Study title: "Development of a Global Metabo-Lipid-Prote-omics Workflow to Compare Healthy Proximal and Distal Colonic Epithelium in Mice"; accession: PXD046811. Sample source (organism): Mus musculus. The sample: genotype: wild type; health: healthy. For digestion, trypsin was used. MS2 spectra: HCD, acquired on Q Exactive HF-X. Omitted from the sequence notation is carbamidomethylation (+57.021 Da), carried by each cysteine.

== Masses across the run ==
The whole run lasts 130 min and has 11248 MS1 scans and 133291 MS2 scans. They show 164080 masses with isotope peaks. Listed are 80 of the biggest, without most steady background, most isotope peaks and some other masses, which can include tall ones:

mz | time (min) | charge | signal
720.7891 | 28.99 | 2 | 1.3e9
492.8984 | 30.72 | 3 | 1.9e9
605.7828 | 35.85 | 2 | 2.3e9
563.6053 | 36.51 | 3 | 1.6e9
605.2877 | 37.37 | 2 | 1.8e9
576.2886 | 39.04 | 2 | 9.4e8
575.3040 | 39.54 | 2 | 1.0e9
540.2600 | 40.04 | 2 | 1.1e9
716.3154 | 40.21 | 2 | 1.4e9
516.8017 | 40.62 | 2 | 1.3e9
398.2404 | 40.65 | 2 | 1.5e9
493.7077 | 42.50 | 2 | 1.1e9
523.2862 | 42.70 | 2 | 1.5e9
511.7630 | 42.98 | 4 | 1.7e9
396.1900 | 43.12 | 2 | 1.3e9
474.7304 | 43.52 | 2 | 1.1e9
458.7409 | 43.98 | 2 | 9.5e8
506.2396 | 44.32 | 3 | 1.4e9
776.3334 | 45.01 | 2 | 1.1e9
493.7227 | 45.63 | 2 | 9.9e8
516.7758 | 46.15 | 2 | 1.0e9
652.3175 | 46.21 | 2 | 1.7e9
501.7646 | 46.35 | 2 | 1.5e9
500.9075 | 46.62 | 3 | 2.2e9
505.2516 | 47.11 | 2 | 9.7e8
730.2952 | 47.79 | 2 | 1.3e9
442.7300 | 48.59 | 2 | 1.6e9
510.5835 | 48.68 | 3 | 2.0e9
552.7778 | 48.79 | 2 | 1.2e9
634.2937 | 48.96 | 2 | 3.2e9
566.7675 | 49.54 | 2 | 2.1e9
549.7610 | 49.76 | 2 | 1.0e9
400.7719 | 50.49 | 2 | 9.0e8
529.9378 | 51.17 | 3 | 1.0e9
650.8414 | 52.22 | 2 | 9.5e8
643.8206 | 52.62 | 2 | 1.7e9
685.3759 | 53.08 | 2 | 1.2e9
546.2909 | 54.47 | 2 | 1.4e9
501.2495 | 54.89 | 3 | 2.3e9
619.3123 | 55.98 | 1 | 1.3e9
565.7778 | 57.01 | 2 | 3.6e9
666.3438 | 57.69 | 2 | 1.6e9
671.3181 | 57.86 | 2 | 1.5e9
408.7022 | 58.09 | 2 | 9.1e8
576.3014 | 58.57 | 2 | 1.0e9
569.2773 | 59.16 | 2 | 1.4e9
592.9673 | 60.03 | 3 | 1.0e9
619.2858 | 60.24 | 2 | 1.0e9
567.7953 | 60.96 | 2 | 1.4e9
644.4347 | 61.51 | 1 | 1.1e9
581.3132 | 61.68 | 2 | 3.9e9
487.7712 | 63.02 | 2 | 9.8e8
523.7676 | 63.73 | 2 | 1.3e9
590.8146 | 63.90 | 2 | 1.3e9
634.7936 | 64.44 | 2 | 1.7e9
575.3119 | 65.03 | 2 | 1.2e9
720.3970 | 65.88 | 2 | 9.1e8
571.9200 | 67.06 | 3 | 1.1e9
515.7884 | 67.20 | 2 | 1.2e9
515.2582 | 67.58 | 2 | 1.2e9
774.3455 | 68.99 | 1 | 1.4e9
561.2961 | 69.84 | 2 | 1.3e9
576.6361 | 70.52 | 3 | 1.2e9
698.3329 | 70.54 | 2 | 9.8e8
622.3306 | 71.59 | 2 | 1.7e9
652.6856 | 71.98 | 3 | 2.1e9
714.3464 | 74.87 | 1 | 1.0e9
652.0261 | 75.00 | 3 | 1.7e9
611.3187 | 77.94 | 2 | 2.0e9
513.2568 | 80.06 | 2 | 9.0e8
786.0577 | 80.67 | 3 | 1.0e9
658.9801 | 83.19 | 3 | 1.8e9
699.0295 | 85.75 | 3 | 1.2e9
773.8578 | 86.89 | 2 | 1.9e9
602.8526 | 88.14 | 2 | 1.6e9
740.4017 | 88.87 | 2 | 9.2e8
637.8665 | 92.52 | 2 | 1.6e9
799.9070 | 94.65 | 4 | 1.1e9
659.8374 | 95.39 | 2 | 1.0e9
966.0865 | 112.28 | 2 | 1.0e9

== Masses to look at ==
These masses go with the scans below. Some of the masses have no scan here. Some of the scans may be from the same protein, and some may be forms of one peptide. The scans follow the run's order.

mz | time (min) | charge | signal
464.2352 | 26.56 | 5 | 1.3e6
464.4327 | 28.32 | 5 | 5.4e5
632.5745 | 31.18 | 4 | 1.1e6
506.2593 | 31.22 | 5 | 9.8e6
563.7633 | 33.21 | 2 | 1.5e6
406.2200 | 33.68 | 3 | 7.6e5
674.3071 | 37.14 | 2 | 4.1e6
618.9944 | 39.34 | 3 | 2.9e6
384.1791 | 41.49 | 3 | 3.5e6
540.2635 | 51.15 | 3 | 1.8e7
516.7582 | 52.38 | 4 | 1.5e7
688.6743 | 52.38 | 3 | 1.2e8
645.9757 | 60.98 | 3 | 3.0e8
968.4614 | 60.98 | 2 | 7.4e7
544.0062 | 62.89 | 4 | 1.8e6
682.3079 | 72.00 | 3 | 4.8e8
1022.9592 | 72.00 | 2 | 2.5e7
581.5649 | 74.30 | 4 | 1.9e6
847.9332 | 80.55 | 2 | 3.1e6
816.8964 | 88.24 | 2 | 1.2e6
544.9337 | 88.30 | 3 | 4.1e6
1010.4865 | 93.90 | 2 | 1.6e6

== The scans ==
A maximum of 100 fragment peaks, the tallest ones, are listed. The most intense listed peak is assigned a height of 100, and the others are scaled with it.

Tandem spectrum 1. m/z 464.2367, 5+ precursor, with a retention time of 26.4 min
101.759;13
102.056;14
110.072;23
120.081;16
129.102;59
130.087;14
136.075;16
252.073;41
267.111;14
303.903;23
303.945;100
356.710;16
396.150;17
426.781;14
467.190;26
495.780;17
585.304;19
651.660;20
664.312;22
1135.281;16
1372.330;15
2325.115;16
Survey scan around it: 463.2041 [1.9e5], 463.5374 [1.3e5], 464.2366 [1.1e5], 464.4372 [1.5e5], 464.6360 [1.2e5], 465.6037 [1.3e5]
Suggested sequence: HEEAPGHRPTTNPNASKFAQK, probability 90%
Annotated peaks: y1-H2O+ at 129.102, b4+ at 467.190, imm. H at 110.072, b12++ at 664.312, y16+++ at 585.304, y9++ at 495.780, b3+ at 396.150, imm. F at 120.081, y1-NH3+ at 130.087, b2+ at 267.111, imm. E at 102.056

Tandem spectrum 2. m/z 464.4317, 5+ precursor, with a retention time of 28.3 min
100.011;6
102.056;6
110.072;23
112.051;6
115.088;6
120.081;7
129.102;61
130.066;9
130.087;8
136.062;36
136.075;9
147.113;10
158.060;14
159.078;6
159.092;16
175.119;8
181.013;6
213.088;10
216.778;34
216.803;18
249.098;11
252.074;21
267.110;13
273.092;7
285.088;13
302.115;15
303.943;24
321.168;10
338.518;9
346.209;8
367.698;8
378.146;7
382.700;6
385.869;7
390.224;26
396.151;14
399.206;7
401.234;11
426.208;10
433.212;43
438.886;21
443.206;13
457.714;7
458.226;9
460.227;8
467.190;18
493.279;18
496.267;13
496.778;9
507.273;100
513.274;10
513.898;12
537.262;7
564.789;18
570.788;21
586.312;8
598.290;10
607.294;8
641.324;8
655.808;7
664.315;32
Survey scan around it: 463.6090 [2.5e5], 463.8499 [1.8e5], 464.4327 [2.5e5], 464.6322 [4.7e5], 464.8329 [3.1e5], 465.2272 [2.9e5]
Compared with scan 1, this peptide measures about 0.97 Da heavier. Recurring here: that scan's b2+, b3+, b4+ and b12++. Shifted by that mass, divided by the ion's charge: scan 1's y9++ to 496.267.
Suggested sequence: HEEAPGHRPTTNPN[+0.9840]ASKFAQK, probability 90%
Annotated peaks: y1-H2O+ at 129.102, b12++ at 664.315, y7++ at 390.224, imm. H at 110.072, y4+ at 493.279, b4+ at 467.190, b3+ at 396.151, b2+ at 267.110, b12+++ at 443.206, y9++ at 496.267, b14+++ at 513.898, b2-H2O+ at 249.098, y1+ at 147.113, b11-H2O++ at 598.290, b11++ at 607.294, y3+ at 346.209, y1-NH3+ at 130.087, b3-H2O+ at 378.146, imm. F at 120.081, b12-NH3++ at 655.808, b8++ at 457.714, imm. E at 102.056

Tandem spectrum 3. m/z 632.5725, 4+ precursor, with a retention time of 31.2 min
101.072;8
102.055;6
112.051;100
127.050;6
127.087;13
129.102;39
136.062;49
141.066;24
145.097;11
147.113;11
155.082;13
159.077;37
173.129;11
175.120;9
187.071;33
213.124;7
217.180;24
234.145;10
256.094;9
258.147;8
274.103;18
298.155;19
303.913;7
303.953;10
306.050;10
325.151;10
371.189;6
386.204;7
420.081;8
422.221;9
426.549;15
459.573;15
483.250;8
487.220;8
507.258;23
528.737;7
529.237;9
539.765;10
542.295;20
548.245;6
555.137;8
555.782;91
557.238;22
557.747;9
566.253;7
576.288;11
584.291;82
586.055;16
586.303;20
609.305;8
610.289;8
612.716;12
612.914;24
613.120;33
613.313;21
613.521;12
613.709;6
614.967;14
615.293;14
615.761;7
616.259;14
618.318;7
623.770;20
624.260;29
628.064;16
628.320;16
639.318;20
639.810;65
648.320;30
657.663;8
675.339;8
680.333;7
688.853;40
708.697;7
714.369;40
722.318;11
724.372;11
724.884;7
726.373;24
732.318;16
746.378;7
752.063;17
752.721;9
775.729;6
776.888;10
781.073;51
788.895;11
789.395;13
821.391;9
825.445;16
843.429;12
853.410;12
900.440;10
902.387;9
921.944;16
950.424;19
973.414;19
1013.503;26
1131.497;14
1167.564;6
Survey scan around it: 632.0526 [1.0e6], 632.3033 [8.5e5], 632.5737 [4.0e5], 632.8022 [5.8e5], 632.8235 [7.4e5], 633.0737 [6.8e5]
Suggested sequence: GESLGIKHEEAPGHRPTTNPNASK, probability 90%
Annotated peaks: y22+++ at 781.073, y13++ at 688.853, y20+++ at 714.369, y1-H2O+ at 129.102, a2+ at 159.077, b2+ at 187.071, y22++++ 13C at 586.303, b3+ at 274.103, y21+++ at 752.063, precursor-NH3++++ at 628.320, y17++ at 921.944, precursor-H2O++++ at 628.064, y22++++ at 586.055, y13+++ at 459.573, y17+++ at 614.967, y15++ 13C at 789.395, y16++ at 853.410, y1+ at 147.113, b11++ at 576.288, y15++ at 788.895, y14++ at 724.372, y2+ at 234.145, b3-H2O+ at 256.094, SLG internal at 258.147, y18+++ at 657.663, y14+++ at 483.250, y23++++ at 618.318, y13-NH3++ at 680.333, imm. E at 102.055

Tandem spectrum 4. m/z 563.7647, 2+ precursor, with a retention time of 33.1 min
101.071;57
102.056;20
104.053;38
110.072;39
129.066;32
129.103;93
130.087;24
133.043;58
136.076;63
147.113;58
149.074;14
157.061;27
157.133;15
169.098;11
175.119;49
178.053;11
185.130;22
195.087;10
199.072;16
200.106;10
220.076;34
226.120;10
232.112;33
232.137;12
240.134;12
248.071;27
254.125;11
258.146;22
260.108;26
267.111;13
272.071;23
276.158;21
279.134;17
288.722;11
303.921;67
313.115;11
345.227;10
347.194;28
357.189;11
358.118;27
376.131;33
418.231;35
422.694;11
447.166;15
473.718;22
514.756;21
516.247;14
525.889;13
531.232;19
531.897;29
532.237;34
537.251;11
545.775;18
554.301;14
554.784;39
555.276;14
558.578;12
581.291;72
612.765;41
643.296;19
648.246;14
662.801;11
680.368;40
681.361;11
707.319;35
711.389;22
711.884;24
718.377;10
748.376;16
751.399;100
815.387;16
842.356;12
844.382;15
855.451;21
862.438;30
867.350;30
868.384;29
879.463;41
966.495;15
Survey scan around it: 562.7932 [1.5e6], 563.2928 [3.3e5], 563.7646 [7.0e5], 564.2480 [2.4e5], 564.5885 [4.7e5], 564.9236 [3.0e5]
Suggested sequence: CSQAVYAAEK, probability 99%
Annotated peaks: y7+ at 751.399, y1-H2O+ at 129.103, y5+ at 581.291, imm. Y at 136.076, a1+ at 133.043, y1+ at 147.113, imm. Q at 101.071, y8+ at 879.463, y6+ at 680.368, y4+ at 418.231, a2+ at 220.076, b3+ at 376.131, y8-NH3+ at 862.438, y3+ at 347.194, b3-H2O+ at 358.118, b2+ at 248.071, y1-NH3+ at 130.087, y2-H2O+ at 258.146, y2+ at 276.158, imm. E at 102.056, y9+ at 966.495, b4+ at 447.166

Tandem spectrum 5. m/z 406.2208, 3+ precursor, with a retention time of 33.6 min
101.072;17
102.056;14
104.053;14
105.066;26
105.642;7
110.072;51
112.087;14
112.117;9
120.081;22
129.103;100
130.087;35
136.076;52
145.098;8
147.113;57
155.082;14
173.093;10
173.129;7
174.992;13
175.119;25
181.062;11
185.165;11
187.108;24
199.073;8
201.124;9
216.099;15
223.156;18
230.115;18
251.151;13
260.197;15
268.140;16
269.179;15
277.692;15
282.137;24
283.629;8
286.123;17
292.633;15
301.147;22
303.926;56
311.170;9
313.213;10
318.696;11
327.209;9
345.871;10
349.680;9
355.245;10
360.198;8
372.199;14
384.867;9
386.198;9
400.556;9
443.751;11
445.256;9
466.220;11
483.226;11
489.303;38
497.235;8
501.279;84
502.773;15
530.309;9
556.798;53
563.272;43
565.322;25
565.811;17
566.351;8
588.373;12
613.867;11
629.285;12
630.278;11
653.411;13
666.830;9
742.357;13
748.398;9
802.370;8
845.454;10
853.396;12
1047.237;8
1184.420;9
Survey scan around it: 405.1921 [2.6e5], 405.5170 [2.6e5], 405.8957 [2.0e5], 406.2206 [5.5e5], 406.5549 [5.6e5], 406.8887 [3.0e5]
Suggested sequence: SQRPCVTQIK, probability 99%
Annotated peaks: y1-H2O+ at 129.103, y8++ at 501.279, y1+ at 147.113, y9-NH3++ at 556.798, y4+ at 489.303, y1-NH3+ at 130.087, imm. Q at 101.072, b2+ at 216.099, y2+ at 260.197, b3+ at 372.199, imm. R-NH3 at 112.087, b5+ at 629.285, y5+ at 588.373, y7+ at 845.454, y6+ at 748.398, b2-NH3+ at 199.073

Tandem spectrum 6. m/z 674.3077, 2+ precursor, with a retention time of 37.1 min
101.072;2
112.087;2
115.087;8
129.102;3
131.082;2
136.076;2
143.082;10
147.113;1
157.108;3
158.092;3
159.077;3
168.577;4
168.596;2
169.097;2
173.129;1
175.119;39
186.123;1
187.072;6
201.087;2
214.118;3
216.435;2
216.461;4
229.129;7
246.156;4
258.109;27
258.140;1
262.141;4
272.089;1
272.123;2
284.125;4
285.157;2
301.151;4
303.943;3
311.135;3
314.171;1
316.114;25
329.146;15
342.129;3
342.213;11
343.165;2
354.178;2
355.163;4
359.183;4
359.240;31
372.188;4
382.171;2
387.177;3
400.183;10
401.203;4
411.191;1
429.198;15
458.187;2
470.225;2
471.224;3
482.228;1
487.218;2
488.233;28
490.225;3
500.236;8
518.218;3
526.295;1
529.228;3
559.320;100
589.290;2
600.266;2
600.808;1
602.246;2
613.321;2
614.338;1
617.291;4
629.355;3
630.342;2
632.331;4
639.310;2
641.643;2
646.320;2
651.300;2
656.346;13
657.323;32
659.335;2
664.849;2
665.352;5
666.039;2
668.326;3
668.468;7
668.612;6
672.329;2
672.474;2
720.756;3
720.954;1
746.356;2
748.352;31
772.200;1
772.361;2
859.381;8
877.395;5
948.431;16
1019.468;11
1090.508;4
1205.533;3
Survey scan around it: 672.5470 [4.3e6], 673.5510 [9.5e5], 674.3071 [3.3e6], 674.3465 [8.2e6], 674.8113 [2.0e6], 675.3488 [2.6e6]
Suggested sequence: AADAAAEPYPEDK, probability 99%
Annotated peaks: y6+ at 748.352, y4+ at 488.233, b3+ at 258.109, y8+ at 948.431, b4+ at 329.146, y9+ at 1019.468, b5+ at 400.183, b2+ at 143.082, y7-H2O+ at 859.381, a2+ at 115.087, y7+ at 877.395, y2+ at 262.141, a4+ at 301.151, y10+ at 1090.508, a5+ at 372.188, PED internal at 342.129, b6+ at 471.224, y1-H2O+ at 129.102, y11+ at 1205.533, AAA internal at 214.118, b4-H2O+ at 311.135, b5-H2O+ at 382.171, y5+ at 651.300, b7+ at 600.266, PYPED internal at 602.246, imm. Y at 136.076, AAE internal at 272.123, EPYP internal at 487.218, y4-H2O+ at 470.225, y1+ at 147.113

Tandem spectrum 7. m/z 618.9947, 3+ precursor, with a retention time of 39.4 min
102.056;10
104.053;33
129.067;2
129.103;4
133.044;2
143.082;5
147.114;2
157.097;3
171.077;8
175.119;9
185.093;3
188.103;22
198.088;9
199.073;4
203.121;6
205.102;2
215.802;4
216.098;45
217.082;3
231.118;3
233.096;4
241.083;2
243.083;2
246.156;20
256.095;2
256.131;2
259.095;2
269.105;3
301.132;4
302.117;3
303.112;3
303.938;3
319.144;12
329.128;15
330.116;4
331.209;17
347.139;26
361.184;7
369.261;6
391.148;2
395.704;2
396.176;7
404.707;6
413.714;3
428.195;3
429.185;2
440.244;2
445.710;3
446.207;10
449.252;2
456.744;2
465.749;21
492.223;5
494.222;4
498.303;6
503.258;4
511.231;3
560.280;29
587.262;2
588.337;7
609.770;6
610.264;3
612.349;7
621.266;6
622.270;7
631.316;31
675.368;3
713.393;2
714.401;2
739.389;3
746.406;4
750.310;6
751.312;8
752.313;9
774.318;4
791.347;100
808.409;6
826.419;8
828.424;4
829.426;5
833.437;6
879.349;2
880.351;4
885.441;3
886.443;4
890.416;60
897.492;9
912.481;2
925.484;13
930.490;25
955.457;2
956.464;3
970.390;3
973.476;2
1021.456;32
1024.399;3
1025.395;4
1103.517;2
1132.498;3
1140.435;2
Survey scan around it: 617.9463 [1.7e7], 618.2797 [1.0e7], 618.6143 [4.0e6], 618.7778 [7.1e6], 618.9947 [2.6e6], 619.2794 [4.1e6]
Suggested sequence: TQGR[+14.0157]GGPASVPSASPGTSVK, probability 35%
Annotated peaks: y10+ at 930.490, y10++ at 465.749, b10+ at 925.484, a10+ at 897.492, b9+ at 826.419, y6+ at 588.337, y9+ at 833.437, b9-H2O+ at 808.409, b9-H2O++ at 404.707, y1-H2O+ at 129.103, b11-NH3++ at 503.258, y8+ at 746.406, b9++ at 413.714, b8+ at 739.389, y7+ at 675.368, y1+ at 147.114, y10-H2O+ at 912.481, y10-H2O++ at 456.744

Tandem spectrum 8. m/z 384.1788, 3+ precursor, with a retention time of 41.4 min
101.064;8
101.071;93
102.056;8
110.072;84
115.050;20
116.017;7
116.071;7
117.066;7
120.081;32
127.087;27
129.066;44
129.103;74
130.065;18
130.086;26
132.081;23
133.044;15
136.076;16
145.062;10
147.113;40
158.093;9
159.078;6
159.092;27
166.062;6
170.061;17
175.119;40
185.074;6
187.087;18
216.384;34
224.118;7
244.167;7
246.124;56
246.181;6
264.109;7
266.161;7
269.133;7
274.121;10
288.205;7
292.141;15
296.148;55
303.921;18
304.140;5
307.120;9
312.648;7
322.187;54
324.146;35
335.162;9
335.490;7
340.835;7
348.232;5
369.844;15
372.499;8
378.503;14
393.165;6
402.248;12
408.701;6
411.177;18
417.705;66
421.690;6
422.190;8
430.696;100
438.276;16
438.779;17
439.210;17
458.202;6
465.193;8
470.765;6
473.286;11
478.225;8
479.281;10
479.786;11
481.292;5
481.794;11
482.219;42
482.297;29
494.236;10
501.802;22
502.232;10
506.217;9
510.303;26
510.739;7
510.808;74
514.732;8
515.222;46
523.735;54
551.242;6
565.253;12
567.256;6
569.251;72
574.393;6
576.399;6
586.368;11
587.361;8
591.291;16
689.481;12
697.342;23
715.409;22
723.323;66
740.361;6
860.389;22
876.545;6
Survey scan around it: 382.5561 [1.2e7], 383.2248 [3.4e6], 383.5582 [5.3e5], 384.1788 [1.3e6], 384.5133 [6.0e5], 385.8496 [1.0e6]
Suggested sequence: SWHK[+43.0058]SCFR, probability 70%; alternatively [+43.0058]-SWHKSCFR, probability 15%
The fragments leave the site open.
Annotated peaks (top candidate): y6-NH3++ at 430.696, imm. H at 110.072, y4+ at 569.251, y5-NH3+ at 723.323, a2+ at 246.124, y7-NH3++ at 523.735, y2+ at 322.187, y3+ at 482.219, y1+ at 175.119, imm. F at 120.081, imm. W at 159.092, y6-NH3+ at 860.389, b3+ at 411.177, y6++ at 439.210, imm. C(cam) at 133.044, precursor-NH3+++ at 378.503, b4-NH3+ at 565.253, b2+ at 274.121, y1-NH3+ at 158.093, b5++ at 335.162, y3-NH3+ at 465.193, b3-H2O+ at 393.165, y5+ at 740.361, y4-H2O+ at 551.242

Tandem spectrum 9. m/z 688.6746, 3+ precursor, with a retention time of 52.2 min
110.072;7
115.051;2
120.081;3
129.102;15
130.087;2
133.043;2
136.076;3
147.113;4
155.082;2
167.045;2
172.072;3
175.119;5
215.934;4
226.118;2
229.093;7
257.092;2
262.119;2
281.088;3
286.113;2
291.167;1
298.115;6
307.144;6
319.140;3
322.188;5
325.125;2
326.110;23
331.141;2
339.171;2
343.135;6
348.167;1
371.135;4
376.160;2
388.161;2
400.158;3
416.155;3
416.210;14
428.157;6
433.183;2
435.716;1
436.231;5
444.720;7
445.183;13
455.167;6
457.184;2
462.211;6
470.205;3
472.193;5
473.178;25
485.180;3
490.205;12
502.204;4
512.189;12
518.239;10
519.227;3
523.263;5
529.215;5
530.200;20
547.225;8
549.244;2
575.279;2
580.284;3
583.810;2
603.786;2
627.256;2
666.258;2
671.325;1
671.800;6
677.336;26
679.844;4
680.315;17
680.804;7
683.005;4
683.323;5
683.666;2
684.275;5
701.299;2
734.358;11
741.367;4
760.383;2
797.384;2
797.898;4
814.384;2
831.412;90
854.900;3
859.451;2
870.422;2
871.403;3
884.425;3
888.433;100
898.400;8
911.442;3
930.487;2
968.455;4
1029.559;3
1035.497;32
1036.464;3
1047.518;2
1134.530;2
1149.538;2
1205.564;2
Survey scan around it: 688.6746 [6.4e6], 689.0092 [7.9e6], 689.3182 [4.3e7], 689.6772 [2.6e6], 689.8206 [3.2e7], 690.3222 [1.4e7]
Suggested sequence: KNLDSTTVAVHGEEIYCK, probability 90%
Annotated peaks: y1-H2O+ at 129.102, y8++ at 518.239, y7+ at 898.400, imm. H at 110.072, y2+ at 307.144, y17++ at 968.455, precursor-NH3+++ at 683.005, b15++ at 797.898, b14++ at 741.367, y1+ at 147.113, b10+ at 1029.559, y16++ at 911.442, imm. Y at 136.076, y15++ at 854.900, y3+ at 470.205, b9+ at 930.487, y10+ at 1205.564, y14++ at 797.384, b16-H2O++ at 870.422, y1-NH3+ at 130.087, b2-NH3+ at 226.118, imm. C(cam) at 133.043, y9+ at 1134.530, b8+ at 859.451, b11++ at 583.810, b7+ at 760.383
Looks chimeric with: GGGGNFGPGPGSNFR, charge 2, m/z 689.32; its peaks: b2+ at 115.051, b3+ at 172.072, y1+ at 175.119, b4+ at 229.093, y2+ at 322.188, b5+ at 343.135, y3+ at 436.231, b6+ at 490.205, y4+ at 523.263, b7+ at 547.225, y5+ at 580.284, y6+ at 677.336, b9+ at 701.299, y7+ at 734.358, y8+ at 831.412, y9+ at 888.433, y10+ at 1035.497, y11+ at 1149.538

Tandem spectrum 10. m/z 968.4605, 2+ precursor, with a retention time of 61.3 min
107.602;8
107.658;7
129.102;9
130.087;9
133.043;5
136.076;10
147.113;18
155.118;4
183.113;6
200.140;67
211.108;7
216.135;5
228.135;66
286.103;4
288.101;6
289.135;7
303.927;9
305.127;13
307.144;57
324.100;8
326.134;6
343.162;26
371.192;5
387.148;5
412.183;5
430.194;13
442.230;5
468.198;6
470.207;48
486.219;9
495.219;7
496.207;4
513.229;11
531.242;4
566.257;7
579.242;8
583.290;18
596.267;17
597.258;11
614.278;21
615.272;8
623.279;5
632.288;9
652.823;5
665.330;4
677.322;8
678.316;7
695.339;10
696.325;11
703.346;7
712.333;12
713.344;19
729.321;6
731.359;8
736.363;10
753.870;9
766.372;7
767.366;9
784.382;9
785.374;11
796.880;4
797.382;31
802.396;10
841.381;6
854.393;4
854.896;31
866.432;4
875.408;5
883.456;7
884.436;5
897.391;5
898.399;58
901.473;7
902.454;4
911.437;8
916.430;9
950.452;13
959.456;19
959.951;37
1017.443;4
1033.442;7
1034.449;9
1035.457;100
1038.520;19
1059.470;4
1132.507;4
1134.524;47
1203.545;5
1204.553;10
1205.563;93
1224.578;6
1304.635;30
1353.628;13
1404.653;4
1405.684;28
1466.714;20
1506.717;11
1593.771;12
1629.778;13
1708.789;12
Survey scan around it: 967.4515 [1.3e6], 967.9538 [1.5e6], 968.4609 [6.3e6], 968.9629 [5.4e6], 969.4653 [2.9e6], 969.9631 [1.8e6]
Compared with scan 9, this peptide measures about 128.10 Da lighter. Shared peaks include scan 9's y2+, y3+, y7+, y9+, y10+, y14++, y15++ and y16++. Moved by the same mass, divided by the ion's charge: that scan's b7+ to 632.288 (b6+ here), b8+ to 731.359 (b7+ here), b9+ to 802.396 (b8+ here), b10+ to 901.473 (b9+ here), b14++ to 677.322 (b13++ here).
Suggested sequence: NLDSTTVAVHGEEIYCK, probability 99%
Annotated peaks: y8+ at 1035.457, y10+ at 1205.563, a2+ at 200.140, b2+ at 228.135, y7+ at 898.399, y2+ at 307.144, y3+ at 470.207, y9+ at 1134.524, precursor-NH3++ at 959.951, y15++ at 854.896, y14++ at 797.382, y11+ at 1304.635, y12+ at 1405.684, b3+ at 343.162, b6-H2O+ at 614.278, b14+ at 1466.714, b7-H2O+ at 713.344, precursor-H2O++ at 959.456, b10+ at 1038.520, y4+ at 583.290, y1+ at 147.113, b15+ at 1629.778, b13+ at 1353.628, b4+ at 430.194, y5+ at 712.333, y15+ at 1708.789, y14+ at 1593.771, b5-H2O+ at 513.229, y13+ at 1506.717, b8-NH3+ at 785.374, b8+ at 802.396, imm. Y at 136.076, b6+ at 632.288, b8-H2O+ at 784.382, y13++ at 753.870, y1-NH3+ at 130.087, y1-H2O+ at 129.102, b7+ at 731.359, b13++ at 677.322, y16++ at 911.437, YC internal at 324.100, y12++ at 703.346, b9-H2O+ at 883.456, b2-NH3+ at 211.108, b9+ at 901.473, y2-H2O+ at 289.135, b12+ at 1224.578, b3-NH3+ at 326.134, y6+ at 841.381, imm. C(cam) at 133.043, b4-H2O+ at 412.183, y11++ at 652.823, b9-NH3+ at 884.436, y8-H2O+ at 1017.443, b5+ at 531.242

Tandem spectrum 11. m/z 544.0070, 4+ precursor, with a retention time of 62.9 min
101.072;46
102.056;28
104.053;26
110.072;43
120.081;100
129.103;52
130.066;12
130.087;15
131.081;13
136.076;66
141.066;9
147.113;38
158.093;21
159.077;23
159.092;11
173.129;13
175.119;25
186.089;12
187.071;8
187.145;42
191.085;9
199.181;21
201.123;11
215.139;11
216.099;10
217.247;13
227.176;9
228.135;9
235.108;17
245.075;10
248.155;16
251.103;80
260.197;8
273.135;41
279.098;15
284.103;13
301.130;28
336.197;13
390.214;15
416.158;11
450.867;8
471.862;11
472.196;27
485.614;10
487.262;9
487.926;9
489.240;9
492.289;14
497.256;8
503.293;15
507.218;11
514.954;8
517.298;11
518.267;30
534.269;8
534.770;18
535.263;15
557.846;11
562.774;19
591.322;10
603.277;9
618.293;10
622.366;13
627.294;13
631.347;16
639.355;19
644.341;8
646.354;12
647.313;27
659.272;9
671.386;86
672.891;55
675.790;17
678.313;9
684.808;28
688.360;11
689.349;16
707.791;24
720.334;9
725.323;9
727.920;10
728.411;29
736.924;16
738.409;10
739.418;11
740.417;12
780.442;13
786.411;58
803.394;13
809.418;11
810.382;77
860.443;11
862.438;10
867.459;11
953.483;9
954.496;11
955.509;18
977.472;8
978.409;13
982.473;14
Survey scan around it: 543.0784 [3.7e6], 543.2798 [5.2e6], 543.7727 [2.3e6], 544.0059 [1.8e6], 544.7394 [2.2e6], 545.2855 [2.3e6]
Suggested sequence: KTVYFAEEVQCEGNSFHK, probability 45%
Annotated peaks: imm. F at 120.081, imm. Y at 136.076, y1-H2O+ at 129.103, imm. Q at 101.072, imm. H at 110.072, y1+ at 147.113, y4+ at 518.267, imm. E at 102.056, b5+ at 639.355, y6+ at 689.349, y1-NH3+ at 130.087, b4+ at 492.289, y8+ at 978.409, y11-NH3++ at 659.272, b11++ at 678.313, y10++ at 603.277, b9++ at 534.269

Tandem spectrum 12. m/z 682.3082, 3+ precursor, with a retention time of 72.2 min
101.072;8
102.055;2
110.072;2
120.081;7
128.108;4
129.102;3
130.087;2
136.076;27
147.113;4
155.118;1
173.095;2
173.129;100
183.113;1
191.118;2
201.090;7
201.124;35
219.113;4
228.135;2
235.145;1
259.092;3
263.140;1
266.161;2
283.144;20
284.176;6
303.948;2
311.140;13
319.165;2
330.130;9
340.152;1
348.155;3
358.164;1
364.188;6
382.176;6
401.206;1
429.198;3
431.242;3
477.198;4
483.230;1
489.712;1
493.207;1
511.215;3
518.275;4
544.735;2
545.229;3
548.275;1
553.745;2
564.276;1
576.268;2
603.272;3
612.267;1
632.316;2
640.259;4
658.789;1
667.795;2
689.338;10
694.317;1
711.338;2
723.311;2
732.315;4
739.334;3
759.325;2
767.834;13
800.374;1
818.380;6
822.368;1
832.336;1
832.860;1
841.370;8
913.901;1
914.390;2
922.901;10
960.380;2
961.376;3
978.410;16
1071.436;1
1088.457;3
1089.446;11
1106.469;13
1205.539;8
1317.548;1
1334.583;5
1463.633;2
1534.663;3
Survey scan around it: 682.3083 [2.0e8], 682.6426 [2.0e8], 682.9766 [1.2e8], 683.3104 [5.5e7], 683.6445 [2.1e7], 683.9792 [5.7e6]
Suggested sequence: TVYFAEEVQCEGNSFHK, probability 99%
Annotated peaks: a2+ at 173.129, b2+ at 201.124, imm. Y at 136.076, YF-CO internal at 283.144, y8+ at 978.410, YF internal at 311.140, y13++ at 767.834, y9+ at 1106.469, y9-NH3+ at 1089.446, y15++ at 922.901, y6+ at 689.338, AEE internal at 330.130, y10+ at 1205.539, imm. Q at 101.072, y14++ at 841.370, AE internal at 201.090, imm. F at 120.081, y7+ at 818.380, y2+ at 284.176, b3+ at 364.188, YFA internal at 382.176, y11+ at 1334.583, y12++ at 732.315, FAEE internal at 477.198, y4+ at 518.275, y1+ at 147.113, FA internal at 219.113, EE internal at 259.092, y9-H2O+ at 1088.457, y1-H2O+ at 129.102, y10++ at 603.272, FAE internal at 348.155, y9-NH3++ at 545.229, y8-NH3+ at 961.376, y13+ at 1534.663, AEEV internal at 429.198, y3+ at 431.242, y12+ at 1463.633, y15-NH3++ at 914.390, y11++ at 667.795, VQ internal at 228.135, y2-H2O+ at 266.161, y9-H2O++ at 544.735, imm. H at 110.072, FA-CO internal at 191.118, y12-H2O++ at 723.311, y9++ at 553.745, y13-NH3++ at 759.325, b6+ at 711.338, y1-NH3+ at 130.087, imm. E at 102.055, y5+ at 632.316, y11-H2O++ at 658.789, EEV internal at 358.164, VY-CO internal at 235.145, y15-H2O++ at 913.901, EEV-H2O internal at 340.152, y14-NH3++ at 832.860, y7-H2O+ at 800.374, y11-NH3+ at 1317.548, b2-H2O+ at 183.113, b7-H2O+ at 822.368, VY internal at 263.140, y8++ at 489.712

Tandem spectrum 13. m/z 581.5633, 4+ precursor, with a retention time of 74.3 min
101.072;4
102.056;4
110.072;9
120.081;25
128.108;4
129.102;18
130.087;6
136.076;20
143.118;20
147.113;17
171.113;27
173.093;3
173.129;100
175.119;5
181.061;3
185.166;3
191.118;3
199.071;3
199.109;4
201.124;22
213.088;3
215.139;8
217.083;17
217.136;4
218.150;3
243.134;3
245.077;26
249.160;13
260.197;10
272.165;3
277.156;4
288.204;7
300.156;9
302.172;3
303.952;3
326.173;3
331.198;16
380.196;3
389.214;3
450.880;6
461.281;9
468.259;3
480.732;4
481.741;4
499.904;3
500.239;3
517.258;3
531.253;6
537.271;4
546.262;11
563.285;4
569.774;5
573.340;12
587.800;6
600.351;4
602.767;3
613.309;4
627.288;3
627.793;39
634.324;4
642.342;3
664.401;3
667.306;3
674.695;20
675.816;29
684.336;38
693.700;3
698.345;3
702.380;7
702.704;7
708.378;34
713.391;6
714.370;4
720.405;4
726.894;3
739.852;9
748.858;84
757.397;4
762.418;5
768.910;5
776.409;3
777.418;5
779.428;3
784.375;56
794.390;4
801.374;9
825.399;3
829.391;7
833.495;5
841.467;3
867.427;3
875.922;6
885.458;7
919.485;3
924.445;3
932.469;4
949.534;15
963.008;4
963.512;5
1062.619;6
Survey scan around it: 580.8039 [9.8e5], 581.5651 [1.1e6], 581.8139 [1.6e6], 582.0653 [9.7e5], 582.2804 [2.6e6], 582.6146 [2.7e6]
Suggested sequence: SITPNEKQPEHLGLDQYIIK, probability 99%
Annotated peaks: a2+ at 173.129, y18+++ at 708.378, b2+ at 201.124, imm. Y at 136.076, y17+++ at 674.695, y1-H2O+ at 129.102, y1+ at 147.113, y8+ at 949.534, y2+ at 260.197, imm. H at 110.072, y9+ at 1062.619, y1-NH3+ at 130.087, y12++ at 713.391, y13++ at 777.418, y16++ 13C at 963.512, y13-NH3++ at 768.910, imm. Q at 101.072, imm. E at 102.056, y10++ at 600.351, y16++ at 963.008, EHL internal at 380.196, y6+ at 779.428, y16+++ at 642.342, y5+ at 664.401, b3+ at 302.172, y14++ at 841.467

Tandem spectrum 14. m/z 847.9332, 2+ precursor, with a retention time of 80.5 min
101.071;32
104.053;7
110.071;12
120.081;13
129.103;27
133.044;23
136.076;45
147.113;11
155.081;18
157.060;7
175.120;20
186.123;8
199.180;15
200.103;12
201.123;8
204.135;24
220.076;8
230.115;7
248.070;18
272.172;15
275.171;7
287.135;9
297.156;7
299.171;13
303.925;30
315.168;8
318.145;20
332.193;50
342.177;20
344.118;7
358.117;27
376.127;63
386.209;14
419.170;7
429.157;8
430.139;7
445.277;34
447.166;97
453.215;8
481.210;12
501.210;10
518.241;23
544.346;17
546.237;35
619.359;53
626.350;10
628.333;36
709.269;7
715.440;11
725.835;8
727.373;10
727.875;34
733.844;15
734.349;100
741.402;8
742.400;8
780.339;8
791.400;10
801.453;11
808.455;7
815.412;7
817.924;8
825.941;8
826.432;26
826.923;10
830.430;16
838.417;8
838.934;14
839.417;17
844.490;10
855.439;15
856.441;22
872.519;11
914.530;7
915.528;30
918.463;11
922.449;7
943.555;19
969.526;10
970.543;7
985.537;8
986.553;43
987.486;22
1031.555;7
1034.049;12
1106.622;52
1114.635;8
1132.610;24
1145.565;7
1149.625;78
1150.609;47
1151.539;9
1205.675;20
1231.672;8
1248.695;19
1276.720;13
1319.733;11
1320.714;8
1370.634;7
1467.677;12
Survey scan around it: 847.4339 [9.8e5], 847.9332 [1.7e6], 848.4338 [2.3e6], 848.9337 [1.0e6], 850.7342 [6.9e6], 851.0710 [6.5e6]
Relative to scan 4, this peptide measures about 568.34 Da heavier. Shared peaks include scan 4's b2+, b3+, b4+ and y1+. Moved by the same mass: that scan's y2+ to 844.490 (y8+ here), y3+ to 915.528 (y9+ here), y5+ to 1149.625 (y11+ here), y6+ to 1248.695 (y12+ here), y7+ to 1319.733 (y13+ here).
Suggested sequence: CSQAVYAAEK[+43.0058]VIGAGK, probability 90%
Annotated peaks: b4+ at 447.166, y11+ at 1149.625, b3+ at 376.127, y4+ at 332.193, imm. Y at 136.076, b5+ at 546.237, y5+ at 445.277, imm. Q at 101.071, y9+ at 915.528, y1-H2O+ at 129.103, b3-H2O+ at 358.117, y2+ at 204.135, y11-NH3+ at 1132.610, a5+ at 518.241, a1+ at 133.044, y12+ at 1248.695, b2+ at 248.070, precursor-NH3++ at 839.417, y6+ at 544.346, QAV internal at 299.171, QA internal at 200.103, y1+ at 147.113, y7+ at 715.440, y13+ at 1319.733, y8+ at 844.490, SQA internal at 287.135, a2+ at 220.076, y2-H2O+ at 186.123, b4-H2O+ at 429.157, y4-NH3+ at 315.168, b7+ at 780.339, y12-NH3+ at 1231.672, y3+ at 275.171, a4+ at 419.170, b4-NH3+ at 430.139

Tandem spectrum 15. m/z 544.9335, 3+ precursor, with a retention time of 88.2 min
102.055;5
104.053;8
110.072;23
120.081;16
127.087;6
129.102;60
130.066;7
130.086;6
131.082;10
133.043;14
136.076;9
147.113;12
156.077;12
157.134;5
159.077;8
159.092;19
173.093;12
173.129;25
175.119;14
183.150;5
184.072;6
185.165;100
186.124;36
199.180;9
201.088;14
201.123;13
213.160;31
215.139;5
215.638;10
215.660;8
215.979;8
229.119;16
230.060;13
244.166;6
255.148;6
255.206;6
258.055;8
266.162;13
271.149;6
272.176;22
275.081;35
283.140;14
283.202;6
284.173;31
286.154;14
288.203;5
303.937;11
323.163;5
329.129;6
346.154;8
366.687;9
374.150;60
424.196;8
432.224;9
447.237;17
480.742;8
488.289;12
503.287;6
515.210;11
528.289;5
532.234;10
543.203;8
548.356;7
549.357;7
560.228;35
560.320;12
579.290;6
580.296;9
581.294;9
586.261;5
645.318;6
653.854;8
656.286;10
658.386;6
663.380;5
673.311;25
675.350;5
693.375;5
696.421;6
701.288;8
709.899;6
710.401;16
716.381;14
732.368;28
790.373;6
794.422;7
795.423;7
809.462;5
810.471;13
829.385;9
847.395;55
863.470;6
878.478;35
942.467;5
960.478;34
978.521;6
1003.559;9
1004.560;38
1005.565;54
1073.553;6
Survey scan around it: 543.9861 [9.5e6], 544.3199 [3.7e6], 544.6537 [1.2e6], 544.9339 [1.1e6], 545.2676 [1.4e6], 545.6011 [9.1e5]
Suggested sequence: CNVWILDGDLYHK, probability 99%
Annotated peaks: y1-H2O+ at 129.102, b3+ at 374.150, y7+ at 847.395, b2+ at 275.081, b4+ at 560.228, y8+ at 960.478, y2+ at 284.173, y6+ at 732.368, b5+ at 673.311, imm. H at 110.072, imm. W at 159.092, y3+ at 447.237, a1+ at 133.043, y2-H2O+ at 266.162, y1+ at 147.113, y4+ at 560.320, a4+ at 532.234, b5-NH3+ at 656.286, imm. Y at 136.076, y7-H2O+ at 829.385, y6++ at 366.687, b4-NH3+ at 543.203, y7++ at 424.196, a3+ at 346.154, b2-NH3+ at 258.055, y8++ at 480.742, y9+ at 1073.553, y1-NH3+ at 130.086, a5+ at 645.318, y5+ at 675.350, y8-H2O+ at 942.467

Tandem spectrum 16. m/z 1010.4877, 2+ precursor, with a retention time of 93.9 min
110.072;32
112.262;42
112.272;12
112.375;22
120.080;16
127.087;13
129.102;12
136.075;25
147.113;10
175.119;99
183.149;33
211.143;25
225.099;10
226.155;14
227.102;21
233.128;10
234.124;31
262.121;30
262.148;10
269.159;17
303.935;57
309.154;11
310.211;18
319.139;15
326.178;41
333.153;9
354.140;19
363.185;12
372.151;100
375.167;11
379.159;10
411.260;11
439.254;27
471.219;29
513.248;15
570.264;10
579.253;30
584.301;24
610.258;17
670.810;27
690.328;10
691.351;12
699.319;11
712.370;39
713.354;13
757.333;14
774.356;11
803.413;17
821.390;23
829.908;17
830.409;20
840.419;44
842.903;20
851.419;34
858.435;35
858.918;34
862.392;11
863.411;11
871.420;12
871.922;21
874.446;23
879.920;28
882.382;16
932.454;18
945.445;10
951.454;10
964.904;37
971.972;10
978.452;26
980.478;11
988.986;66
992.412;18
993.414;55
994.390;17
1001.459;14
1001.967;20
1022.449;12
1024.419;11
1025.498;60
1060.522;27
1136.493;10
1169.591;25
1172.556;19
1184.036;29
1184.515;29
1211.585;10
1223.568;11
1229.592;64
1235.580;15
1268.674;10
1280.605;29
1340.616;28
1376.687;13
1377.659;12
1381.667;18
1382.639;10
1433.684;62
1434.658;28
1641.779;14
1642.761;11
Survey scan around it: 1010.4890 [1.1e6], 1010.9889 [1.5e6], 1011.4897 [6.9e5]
Suggested sequence: NFGPK[+43.0058]GFGFGQGAGALVHSE, probability 90%
Annotated peaks: y3+ at 372.151, y13+ at 1229.592, y15+ at 1433.684, y11+ at 1025.498, y9+ at 840.419, y7+ at 712.370, y17++ at 851.419, imm. H at 110.072, a2+ at 234.124, b2+ at 262.121, y4+ at 471.219, y18++ at 879.920, b9-NH3+ at 978.452, y5+ at 584.301, y18-NH3++ 13C at 871.922, b8-H2O+ at 830.409, precursor-NH3++ at 1001.967, y17-NH3++ at 842.903, y12+ at 1172.556, y3-H2O+ at 354.140, imm. F at 120.080, b3+ at 319.139, y11++ at 513.248, y18-NH3++ at 871.420, b7-NH3+ at 774.356, y13-H2O+ at 1211.585, b5-NH3+ at 570.264, y10-NH3+ at 951.454, FGQ internal at 333.153

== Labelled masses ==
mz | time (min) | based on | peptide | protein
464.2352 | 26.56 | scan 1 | HEEAPGHRPTTNPNASKFAQK | Csrp1
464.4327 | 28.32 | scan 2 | HEEAPGHRPTTNPN[+0.9840]ASKFAQK | Csrp1
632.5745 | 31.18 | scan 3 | GESLGIKHEEAPGHRPTTNPNASK | Csrp1
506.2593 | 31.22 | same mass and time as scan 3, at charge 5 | GESLGIKHEEAPGHRPTTNPNASK | Csrp1
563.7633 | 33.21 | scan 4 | CSQAVYAAEK | Csrp1
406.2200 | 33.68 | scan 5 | SQRPCVTQIK | Klf5
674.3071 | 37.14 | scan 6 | AADAAAEPYPEDK | Micu1
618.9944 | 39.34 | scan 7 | TQGR[+14.0157]GGPASVPSASPGTSVK (only a guess) | Dync1li2, if the peptide is right
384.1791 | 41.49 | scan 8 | SWHK[+43.0058]SCFR (site uncertain) | Csrp1
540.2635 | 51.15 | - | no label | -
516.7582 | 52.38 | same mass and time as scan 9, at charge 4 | KNLDSTTVAVHGEEIYCK | Csrp1
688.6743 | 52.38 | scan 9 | KNLDSTTVAVHGEEIYCK | Csrp1
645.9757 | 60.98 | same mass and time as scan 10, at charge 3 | NLDSTTVAVHGEEIYCK | Csrp1
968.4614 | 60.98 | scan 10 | NLDSTTVAVHGEEIYCK | Csrp1
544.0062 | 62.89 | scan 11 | KTVYFAEEVQCEGNSFHK (only a guess) | Csrp1, if the peptide is right
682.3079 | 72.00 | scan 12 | TVYFAEEVQCEGNSFHK | Csrp1
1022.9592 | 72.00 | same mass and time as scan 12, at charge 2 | TVYFAEEVQCEGNSFHK | Csrp1
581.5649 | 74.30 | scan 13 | SITPNEKQPEHLGLDQYIIK | Micu1
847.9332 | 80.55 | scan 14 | CSQAVYAAEK[+43.0058]VIGAGK | Csrp1
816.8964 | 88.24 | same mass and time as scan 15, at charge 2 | CNVWILDGDLYHK | Dync1li2 (or a close relative)
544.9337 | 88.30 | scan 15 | CNVWILDGDLYHK | Dync1li2 (or a close relative)
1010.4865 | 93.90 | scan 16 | NFGPK[+43.0058]GFGFGQGAGALVHSE | Csrp1

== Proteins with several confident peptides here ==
- Scans 1, 2, 3, 4, 8, 9, 10, 12, 14 and 16: 9 peptides of Cysteine and glycine-rich protein 1 (Csrp1, P97315). These scans cover residues 16-32, 42-59, 85-112, 122-145 and 174-193 of its 193 residues. Scan 11 may belong here too.
- Scans 6 and 13: 2 peptides of Calcium uptake protein 1, mitochondrial (Micu1, Q8VCX5). These scans cover residues 89-101 and 157-176 of its 477 residues.